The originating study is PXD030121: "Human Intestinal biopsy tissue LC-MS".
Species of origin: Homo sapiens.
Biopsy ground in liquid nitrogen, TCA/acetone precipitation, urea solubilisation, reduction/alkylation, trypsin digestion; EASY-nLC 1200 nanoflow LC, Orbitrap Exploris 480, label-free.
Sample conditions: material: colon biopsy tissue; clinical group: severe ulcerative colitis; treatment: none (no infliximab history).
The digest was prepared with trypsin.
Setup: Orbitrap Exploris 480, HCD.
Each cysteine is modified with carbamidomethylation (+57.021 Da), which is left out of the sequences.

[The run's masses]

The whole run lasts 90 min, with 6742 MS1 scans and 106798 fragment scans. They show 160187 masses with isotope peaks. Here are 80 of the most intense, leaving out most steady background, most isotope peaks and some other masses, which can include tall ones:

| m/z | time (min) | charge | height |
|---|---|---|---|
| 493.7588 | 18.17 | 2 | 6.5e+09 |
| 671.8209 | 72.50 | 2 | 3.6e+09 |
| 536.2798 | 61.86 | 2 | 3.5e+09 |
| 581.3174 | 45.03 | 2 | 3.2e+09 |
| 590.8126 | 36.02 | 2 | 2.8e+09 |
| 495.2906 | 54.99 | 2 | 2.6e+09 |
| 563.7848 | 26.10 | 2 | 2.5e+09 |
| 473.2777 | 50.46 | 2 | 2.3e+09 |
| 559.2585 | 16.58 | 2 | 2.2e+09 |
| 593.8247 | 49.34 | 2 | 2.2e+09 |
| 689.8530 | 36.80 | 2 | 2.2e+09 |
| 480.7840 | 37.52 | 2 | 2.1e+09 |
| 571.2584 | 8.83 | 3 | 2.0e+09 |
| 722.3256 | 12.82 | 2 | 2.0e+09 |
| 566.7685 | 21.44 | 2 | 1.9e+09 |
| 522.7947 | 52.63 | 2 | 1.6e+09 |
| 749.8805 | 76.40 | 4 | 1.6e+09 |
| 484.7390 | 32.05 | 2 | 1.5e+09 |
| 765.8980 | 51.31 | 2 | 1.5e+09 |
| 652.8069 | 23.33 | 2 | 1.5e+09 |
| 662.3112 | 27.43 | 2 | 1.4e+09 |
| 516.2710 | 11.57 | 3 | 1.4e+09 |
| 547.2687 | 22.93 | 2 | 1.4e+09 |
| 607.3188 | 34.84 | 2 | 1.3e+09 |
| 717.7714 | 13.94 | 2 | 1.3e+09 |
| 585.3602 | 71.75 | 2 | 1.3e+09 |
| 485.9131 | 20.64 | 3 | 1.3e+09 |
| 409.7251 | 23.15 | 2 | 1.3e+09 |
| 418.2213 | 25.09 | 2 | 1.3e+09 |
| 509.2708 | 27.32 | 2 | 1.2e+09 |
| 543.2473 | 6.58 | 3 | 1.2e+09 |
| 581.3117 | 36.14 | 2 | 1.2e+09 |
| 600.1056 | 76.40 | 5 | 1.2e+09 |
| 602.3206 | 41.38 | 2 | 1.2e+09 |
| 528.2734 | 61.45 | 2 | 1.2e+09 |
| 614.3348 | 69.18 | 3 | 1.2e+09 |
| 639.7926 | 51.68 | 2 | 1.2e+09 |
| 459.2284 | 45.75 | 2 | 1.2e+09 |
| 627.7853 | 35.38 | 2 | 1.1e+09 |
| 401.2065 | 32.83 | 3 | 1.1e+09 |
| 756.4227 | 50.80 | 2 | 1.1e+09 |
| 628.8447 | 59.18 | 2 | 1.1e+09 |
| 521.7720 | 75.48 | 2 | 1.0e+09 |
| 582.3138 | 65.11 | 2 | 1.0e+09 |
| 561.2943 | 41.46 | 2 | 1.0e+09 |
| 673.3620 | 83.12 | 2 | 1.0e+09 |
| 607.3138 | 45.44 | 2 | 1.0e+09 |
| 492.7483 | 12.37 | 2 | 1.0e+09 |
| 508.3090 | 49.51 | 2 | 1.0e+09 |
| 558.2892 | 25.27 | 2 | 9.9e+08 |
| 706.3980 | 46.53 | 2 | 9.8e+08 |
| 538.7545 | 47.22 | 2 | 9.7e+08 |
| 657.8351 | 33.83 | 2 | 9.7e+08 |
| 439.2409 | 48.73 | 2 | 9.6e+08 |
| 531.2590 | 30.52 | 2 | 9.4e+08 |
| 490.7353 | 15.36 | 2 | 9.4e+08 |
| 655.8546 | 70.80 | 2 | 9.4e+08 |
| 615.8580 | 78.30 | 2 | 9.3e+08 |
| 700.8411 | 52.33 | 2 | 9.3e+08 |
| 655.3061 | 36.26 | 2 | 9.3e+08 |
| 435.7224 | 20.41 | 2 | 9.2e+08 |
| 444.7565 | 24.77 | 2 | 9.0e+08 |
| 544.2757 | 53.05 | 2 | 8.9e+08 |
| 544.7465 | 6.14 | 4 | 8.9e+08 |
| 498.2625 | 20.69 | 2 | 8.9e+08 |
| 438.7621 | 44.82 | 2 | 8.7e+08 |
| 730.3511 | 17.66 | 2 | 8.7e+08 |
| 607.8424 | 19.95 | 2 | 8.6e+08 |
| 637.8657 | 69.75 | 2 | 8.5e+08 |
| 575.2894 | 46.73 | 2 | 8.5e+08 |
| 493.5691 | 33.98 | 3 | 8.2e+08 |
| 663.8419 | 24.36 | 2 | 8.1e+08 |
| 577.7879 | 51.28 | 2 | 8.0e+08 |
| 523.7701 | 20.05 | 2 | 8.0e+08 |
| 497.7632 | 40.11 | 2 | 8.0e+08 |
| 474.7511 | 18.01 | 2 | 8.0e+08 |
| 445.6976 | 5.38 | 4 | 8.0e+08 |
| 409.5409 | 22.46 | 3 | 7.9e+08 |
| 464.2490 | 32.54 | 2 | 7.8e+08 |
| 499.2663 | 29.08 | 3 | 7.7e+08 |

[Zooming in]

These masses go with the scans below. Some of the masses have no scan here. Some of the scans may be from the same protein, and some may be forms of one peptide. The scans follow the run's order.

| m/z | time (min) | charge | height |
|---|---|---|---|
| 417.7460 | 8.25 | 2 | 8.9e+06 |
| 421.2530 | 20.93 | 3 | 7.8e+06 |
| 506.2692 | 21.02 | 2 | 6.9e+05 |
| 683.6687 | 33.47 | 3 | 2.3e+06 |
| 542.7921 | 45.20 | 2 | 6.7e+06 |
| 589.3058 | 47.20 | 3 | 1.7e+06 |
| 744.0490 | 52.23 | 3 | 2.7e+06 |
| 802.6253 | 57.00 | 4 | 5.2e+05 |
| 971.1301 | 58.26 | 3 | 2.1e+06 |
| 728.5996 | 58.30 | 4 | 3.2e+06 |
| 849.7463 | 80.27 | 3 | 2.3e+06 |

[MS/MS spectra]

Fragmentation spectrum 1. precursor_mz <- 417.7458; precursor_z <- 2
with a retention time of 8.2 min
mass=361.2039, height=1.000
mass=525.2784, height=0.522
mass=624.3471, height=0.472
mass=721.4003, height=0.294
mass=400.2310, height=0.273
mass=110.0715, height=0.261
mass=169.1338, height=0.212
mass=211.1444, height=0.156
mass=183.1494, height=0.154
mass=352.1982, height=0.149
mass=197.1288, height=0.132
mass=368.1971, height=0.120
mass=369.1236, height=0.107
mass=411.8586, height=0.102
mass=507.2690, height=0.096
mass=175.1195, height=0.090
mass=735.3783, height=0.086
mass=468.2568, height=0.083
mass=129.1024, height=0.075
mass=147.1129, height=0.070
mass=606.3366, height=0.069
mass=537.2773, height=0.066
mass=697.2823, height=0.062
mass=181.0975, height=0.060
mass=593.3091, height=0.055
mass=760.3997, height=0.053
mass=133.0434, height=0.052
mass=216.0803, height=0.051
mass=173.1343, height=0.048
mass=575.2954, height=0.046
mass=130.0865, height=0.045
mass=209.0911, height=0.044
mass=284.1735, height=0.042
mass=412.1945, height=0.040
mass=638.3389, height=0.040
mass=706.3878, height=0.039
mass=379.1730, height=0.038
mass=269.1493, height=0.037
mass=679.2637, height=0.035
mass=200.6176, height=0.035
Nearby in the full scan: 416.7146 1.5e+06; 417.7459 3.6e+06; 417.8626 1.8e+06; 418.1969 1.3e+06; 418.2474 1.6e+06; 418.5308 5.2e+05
First choice: LPVGPSHK
Estimated confidence: firm
From: NADH dehydrogenase [ubiquinone] 1 alpha subcomplex subunit 7 (NDUFA7, O95182)
What each peak is: y7++ (361.20); y5 (525.28); y6 (624.35); y7 (721.40); immonium H (110.07); int PV-CO (169.13); b2 (211.14); a2 (183.15); y7-H2O++ (352.20); int PV (197.13); y5-H2O (507.27); y4 (468.26); y1-H2O (129.10); y1 (147.11); y6-H2O (606.34); int PVGPSH (575.30); y1-NH3 (130.09); y2 (284.17); int GPSH (379.17)

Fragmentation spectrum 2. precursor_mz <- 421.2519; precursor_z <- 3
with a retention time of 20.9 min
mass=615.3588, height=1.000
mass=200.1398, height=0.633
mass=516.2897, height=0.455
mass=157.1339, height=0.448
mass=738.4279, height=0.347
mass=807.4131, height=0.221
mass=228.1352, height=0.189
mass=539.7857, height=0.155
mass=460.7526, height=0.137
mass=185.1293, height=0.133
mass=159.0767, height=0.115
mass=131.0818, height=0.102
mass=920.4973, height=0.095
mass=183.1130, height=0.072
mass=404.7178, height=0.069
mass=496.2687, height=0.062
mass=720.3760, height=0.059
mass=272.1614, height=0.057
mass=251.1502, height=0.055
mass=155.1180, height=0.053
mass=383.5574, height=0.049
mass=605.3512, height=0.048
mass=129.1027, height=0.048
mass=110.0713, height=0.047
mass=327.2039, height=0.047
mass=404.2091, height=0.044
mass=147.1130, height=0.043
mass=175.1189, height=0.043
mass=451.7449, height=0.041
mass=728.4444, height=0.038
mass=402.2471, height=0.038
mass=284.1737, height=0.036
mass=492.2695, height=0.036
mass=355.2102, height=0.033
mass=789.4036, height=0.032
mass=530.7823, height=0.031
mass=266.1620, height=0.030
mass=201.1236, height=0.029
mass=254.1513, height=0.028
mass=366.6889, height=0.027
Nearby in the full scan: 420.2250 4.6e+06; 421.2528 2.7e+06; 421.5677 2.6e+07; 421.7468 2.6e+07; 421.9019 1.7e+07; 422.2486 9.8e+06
First choice: LHIFHIEKPK
Estimated confidence: tentative
From: Serpin B10 (SERPINB10, P48595), if the peptide is right
What each peak is: b2 (251.15); y9+++ (383.56); y1-H2O (129.10); immonium H (110.07); y1 (147.11)

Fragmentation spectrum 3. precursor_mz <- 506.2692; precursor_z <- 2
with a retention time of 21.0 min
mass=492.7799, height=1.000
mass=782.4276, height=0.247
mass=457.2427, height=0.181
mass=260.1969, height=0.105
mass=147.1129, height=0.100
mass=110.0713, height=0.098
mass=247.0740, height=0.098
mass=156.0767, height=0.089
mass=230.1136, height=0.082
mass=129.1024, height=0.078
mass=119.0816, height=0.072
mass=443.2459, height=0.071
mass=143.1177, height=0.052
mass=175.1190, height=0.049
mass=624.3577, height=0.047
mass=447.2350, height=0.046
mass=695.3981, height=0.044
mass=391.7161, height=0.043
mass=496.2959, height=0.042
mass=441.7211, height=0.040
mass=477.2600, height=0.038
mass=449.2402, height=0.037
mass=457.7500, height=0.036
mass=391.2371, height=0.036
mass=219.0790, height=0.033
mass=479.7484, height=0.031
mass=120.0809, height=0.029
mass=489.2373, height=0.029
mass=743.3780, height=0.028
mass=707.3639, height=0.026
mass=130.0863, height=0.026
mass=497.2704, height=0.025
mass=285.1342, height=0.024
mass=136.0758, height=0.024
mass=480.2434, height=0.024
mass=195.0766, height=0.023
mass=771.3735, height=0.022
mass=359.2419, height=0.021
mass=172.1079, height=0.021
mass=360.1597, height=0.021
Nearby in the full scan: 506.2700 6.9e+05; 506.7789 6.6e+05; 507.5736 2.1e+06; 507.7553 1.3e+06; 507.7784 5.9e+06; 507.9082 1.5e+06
First choice: TQSAQHALR
Estimated confidence: firm
From: Interleukin enhancer-binding factor 3 (ILF3, Q12906)
What each peak is: y7 (782.43); immonium H (110.07); b2 (230.11); y1 (175.12); y5 (624.36); y8-NH3++ (447.24); y6 (695.40); y7++ (391.72); y4 (496.30); precursor-H2O++ (497.27); y3 (359.24)

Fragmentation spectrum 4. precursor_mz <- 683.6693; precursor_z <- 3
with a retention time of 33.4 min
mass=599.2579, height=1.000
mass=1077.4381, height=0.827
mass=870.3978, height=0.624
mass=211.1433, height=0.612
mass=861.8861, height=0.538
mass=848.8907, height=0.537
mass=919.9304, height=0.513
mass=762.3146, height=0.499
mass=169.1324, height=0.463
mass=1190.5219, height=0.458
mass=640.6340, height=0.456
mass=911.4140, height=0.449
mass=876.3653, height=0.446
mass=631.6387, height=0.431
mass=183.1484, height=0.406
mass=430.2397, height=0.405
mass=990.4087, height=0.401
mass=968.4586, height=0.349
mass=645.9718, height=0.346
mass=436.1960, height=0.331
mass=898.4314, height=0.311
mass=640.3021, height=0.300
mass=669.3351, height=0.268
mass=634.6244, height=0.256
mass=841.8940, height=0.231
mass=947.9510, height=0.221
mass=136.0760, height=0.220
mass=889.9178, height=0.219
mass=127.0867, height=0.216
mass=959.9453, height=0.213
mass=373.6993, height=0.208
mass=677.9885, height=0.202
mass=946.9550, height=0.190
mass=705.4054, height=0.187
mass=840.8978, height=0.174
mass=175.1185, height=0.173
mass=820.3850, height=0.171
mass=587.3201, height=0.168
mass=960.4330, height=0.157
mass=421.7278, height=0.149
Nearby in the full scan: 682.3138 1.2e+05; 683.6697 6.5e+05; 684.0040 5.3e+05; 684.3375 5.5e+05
First choice: LPVGPSHK[+43.0058]LSNNYYCTR
Estimated confidence: fair
From: NADH dehydrogenase [ubiquinone] 1 alpha subcomplex subunit 7 (NDUFA7, O95182), if the peptide is right
What each peak is: y4 (599.26); y8 (1077.44); y14++ (870.40); b2 (211.14); y14-NH3++ (861.89); y15++ (919.93); y5 (762.31); y9 (1190.52); y15-NH3++ (911.41); y6 (876.37); a2 (183.15); b8++ (430.24); y7 (990.41); y16++ (968.46); y16+++ (645.97); y3 (436.20); y13++ (841.89); immonium Y (136.08); y16-NH3++ (959.95); precursor-NH3+++ (677.99); y1 (175.12); b11++ (587.32); b8-NH3++ (421.73)

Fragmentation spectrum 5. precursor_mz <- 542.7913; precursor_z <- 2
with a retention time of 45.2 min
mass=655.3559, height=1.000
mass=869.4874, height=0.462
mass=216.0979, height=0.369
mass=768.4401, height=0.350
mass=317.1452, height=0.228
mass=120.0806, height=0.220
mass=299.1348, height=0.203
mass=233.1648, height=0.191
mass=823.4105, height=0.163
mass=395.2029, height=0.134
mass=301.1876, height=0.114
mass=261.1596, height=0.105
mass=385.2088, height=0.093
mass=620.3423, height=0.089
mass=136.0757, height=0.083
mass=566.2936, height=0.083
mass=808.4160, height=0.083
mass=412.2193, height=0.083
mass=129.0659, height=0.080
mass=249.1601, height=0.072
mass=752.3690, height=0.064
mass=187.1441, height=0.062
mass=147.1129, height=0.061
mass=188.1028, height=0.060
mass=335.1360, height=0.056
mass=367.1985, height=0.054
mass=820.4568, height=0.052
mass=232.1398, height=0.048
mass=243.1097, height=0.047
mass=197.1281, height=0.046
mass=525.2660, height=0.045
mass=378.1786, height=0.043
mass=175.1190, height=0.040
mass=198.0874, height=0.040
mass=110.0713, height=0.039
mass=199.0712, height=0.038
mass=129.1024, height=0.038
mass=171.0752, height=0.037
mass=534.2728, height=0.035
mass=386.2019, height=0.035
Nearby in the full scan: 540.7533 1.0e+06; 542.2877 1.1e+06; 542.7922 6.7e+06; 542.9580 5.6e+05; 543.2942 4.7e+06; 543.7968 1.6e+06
First choice: TNTILFYGR
Estimated confidence: firm
From: Serpin B10 (SERPINB10, P48595)
What each peak is: y5 (655.36); y7 (869.49); b2 (216.10); y6 (768.44); b3 (317.15); immonium F (120.08); b3-H2O (299.13); int LF-CO (233.16); y3 (395.20); int LF (261.16); immonium Y (136.08); b4-H2O (412.22); a2 (188.10); y2 (232.14); y3-NH3 (378.18); y1 (175.12); b2-H2O (198.09); b2-NH3 (199.07)

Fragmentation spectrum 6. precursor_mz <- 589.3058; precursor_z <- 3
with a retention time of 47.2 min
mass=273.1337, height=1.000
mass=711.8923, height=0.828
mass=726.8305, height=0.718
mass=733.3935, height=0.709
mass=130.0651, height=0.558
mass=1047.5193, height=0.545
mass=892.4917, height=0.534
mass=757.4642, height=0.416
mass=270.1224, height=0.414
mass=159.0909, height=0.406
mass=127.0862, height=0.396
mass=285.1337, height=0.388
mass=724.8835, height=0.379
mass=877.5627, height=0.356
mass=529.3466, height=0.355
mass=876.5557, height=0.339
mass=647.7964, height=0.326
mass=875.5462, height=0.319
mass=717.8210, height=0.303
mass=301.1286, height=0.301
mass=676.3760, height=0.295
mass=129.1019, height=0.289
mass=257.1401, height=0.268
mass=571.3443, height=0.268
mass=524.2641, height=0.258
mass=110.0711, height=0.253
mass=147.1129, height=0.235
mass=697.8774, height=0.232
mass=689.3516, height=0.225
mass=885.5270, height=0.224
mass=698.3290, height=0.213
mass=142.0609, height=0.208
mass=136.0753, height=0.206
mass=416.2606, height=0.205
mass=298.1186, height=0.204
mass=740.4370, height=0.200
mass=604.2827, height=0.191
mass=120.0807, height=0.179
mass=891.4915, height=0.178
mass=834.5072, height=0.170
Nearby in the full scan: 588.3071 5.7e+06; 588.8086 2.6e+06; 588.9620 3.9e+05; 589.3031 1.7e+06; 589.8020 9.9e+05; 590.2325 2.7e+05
First choice: NWASGHDLQGK[+43.0058]LQLR
Estimated confidence: tentative
From: NADH dehydrogenase [ubiquinone] 1 alpha subcomplex subunit 7 (NDUFA7, O95182), if the peptide is right
What each peak is: a2 (273.13); y13++ (733.39); y6 (757.46); immonium W (159.09); y13-NH3++ (724.88); y4 (529.35); b2 (301.13); immonium H (110.07); y12++ (697.88); y7 (885.53); y3 (416.26); y6-NH3 (740.44)

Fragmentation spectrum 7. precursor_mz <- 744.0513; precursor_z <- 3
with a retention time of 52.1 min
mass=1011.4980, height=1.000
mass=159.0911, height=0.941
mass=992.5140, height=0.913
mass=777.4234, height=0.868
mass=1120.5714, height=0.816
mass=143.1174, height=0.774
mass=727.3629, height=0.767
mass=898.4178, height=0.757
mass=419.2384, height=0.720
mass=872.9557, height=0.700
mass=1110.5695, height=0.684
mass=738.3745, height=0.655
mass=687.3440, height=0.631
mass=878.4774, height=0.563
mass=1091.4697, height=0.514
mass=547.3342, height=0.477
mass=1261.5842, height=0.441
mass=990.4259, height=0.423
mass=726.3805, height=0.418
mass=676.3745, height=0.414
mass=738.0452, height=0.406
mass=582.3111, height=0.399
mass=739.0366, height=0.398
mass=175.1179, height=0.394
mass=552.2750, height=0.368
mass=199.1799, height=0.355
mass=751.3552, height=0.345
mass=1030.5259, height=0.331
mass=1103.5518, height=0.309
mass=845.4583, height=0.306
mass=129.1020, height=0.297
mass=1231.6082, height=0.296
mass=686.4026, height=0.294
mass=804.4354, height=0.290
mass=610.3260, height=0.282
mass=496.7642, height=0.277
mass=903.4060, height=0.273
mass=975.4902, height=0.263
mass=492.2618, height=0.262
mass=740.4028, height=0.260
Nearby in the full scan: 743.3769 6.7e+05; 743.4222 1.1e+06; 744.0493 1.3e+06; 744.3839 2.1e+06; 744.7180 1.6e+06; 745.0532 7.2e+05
First choice: GIWEHQFLVQNTTEKPFR
Estimated confidence: firm
From: Serpin B10 (SERPINB10, P48595)
What each peak is: b8 (1011.50); immonium W (159.09); y8 (992.51); y6 (777.42); y9 (1120.57); a2 (143.12); b12++ (727.36); b7 (898.42); y3 (419.24); y14++ (872.96); b9 (1110.57); precursor-NH3+++ (738.37); y16+++ (687.34); y7 (878.48); y4 (547.33); y5 (676.37); precursor-H2O+++ (738.05); y1 (175.12); y9-NH3++ (552.28); b6 (751.36); y16++ (1030.53); y9-NH3 (1103.55); y13++ (804.44); y10++ (610.33); y8++ (496.76); y8-NH3 (975.49); y12++ (740.40)

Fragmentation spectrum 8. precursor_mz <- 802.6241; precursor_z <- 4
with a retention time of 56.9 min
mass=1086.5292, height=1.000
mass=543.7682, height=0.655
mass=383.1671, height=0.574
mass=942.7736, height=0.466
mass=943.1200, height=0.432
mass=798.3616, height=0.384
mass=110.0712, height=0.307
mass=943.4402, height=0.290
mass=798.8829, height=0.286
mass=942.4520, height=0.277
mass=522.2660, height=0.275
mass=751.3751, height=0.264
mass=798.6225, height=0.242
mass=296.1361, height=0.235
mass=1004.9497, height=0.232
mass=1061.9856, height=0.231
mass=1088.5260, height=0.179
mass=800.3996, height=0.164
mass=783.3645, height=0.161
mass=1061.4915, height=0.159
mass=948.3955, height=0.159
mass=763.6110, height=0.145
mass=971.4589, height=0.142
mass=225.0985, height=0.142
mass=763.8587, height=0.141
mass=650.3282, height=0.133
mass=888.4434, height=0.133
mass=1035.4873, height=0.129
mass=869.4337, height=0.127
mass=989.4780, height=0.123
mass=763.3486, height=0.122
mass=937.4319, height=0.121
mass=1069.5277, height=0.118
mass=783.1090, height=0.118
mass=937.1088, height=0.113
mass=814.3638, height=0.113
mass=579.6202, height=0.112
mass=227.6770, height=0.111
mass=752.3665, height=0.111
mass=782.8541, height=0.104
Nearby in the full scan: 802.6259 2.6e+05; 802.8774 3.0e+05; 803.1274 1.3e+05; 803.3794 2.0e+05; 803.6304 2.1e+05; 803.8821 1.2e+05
First choice: GTHSPESDSIQWFHN[+0.9840]GNLIPTHTQPSYR
Estimated confidence: fair
Lower-ranked matches: GTHSPESDSIQWFHNGN[+0.9840]LIPTHTQPSYR (speculative)
The peaks do not settle the modification site.
From: Low affinity immunoglobulin gamma Fc region receptor II-c (FCGR2C, P31995) (or a close relative)
What each peak is, assuming the first: y9 (1086.53); y9++ (543.77); b4 (383.17); precursor-NH3++++ (798.36); immonium H (110.07); y24+++ (942.45); y4 (522.27); y6 (751.38); b3 (296.14); b18++ (1004.95); b19++ 13C (1061.99); b19++ (1061.49); b17++ (948.40); y25+++ (971.46); int HS (225.10); y5 (650.33); y7 (888.44); y8 (989.48)

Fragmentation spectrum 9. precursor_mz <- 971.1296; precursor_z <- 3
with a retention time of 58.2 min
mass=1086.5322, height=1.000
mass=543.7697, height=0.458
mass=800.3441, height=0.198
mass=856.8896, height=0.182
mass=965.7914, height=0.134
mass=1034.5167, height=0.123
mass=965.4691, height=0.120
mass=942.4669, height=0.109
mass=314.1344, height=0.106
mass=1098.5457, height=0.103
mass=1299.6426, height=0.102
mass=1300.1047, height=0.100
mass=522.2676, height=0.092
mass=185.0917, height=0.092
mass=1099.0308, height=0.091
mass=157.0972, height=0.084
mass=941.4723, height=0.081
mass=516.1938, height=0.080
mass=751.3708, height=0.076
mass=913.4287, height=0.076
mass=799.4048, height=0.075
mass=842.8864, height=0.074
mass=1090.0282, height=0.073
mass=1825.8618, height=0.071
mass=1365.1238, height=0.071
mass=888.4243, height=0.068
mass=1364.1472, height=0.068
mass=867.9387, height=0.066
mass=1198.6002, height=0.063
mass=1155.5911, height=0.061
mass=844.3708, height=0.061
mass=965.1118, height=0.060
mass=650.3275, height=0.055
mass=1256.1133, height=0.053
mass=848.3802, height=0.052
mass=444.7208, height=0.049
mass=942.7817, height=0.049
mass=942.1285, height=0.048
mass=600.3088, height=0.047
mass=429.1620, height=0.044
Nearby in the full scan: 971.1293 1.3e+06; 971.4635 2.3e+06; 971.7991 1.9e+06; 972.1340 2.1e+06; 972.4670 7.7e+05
First choice: SPESDSIQWFHNGNLIPTHTQPSYR
Estimated confidence: firm
From: Low affinity immunoglobulin gamma Fc region receptor II-c (FCGR2C, P31995) (or a close relative)
What each peak is: y9 (1086.53); y9++ (543.77); b14++ (800.34); b15++ (856.89); y17++ (1034.52); b3 (314.13); y18++ (1098.55); y22++ (1299.64); y4 (522.27); b2 (185.09); a2 (157.10); y16++ (941.47); b5 (516.19); y6 (751.37); b16++ (913.43); y14++ (799.40); y18-NH3++ (1090.03); b16 (1825.86); y7 (888.42); y23++ (1364.15); y15++ (867.94); y20++ (1198.60); b8 (844.37); y5 (650.33); y21++ (1256.11); b15-NH3++ (848.38); y7++ (444.72); y10++ (600.31); int PESD (429.16)

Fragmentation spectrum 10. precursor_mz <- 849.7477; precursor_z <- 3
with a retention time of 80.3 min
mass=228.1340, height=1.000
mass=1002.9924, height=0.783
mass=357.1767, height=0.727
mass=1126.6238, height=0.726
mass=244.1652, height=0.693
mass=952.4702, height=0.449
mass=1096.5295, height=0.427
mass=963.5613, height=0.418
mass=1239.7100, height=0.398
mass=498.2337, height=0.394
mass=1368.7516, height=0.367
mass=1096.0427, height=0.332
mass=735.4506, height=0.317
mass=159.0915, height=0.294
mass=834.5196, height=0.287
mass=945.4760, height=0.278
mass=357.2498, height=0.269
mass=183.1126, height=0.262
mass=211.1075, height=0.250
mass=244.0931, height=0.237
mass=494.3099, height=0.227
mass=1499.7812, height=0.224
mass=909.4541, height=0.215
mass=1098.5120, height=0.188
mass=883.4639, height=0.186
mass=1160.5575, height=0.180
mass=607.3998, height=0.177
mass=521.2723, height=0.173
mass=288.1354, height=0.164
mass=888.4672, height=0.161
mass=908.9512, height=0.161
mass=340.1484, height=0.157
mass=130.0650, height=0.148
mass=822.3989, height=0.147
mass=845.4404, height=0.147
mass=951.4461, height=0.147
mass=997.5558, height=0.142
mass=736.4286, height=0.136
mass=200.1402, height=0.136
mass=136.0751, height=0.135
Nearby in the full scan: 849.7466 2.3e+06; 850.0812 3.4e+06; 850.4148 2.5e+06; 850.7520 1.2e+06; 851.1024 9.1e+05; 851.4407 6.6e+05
First choice: LNEWTSADMMELYEVQLHLPK
Estimated confidence: firm
From: Serpin B10 (SERPINB10, P48595)
What each peak is: b2 (228.13); y17++ (1002.99); b3 (357.18); y9 (1126.62); y2 (244.17); y16++ (952.47); y8 (963.56); y10 (1239.71); y11 (1368.75); y6 (735.45); immonium W (159.09); y7 (834.52); y3 (357.25); b2-NH3 (211.11); int NE (244.09); y4 (494.31); y12 (1499.78); y15++ 13C (909.45); y19++ (1160.56); int WT (288.14); y15++ (908.95); b3-NH3 (340.15); a2 (200.14); immonium Y (136.08)

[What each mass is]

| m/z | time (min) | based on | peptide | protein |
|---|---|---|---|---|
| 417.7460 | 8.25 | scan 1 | LPVGPSHK | NDUFA7 |
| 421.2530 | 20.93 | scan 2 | LHIFHIEKPK (uncertain) | SERPINB10, if the peptide is right |
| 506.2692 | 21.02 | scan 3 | TQSAQHALR | ILF3 |
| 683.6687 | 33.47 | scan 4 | LPVGPSHK[+43.0058]LSNNYYCTR (uncertain) | NDUFA7, if the peptide is right |
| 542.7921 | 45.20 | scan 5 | TNTILFYGR | SERPINB10 |
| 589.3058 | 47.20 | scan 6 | NWASGHDLQGK[+43.0058]LQLR (only a guess) | NDUFA7, if the peptide is right |
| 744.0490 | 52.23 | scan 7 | GIWEHQFLVQNTTEKPFR | SERPINB10 |
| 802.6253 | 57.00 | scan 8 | GTHSPESDSIQWFHN[+0.9840]GNLIPTHTQPSYR (site uncertain) | FCGR2C (or a close relative) |
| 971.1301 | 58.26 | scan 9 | SPESDSIQWFHNGNLIPTHTQPSYR | FCGR2C (or a close relative) |
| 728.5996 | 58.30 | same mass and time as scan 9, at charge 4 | SPESDSIQWFHNGNLIPTHTQPSYR | FCGR2C (or a close relative) |
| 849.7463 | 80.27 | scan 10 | LNEWTSADMMELYEVQLHLPK | SERPINB10 |

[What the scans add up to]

- Scans 5, 7 and 10: 3 peptides of Serpin B10 (SERPINB10, P48595). These scans cover residues 191-208, 273-293 and 385-393 of its 397 residues. Scan 2 may belong here too.
- Scans 8 and 9: 2 peptides of Low affinity immunoglobulin gamma Fc region receptor II-c (FCGR2C, P31995). These scans cover residues 73-100 of its 323 residues. Each could also come from a close relative.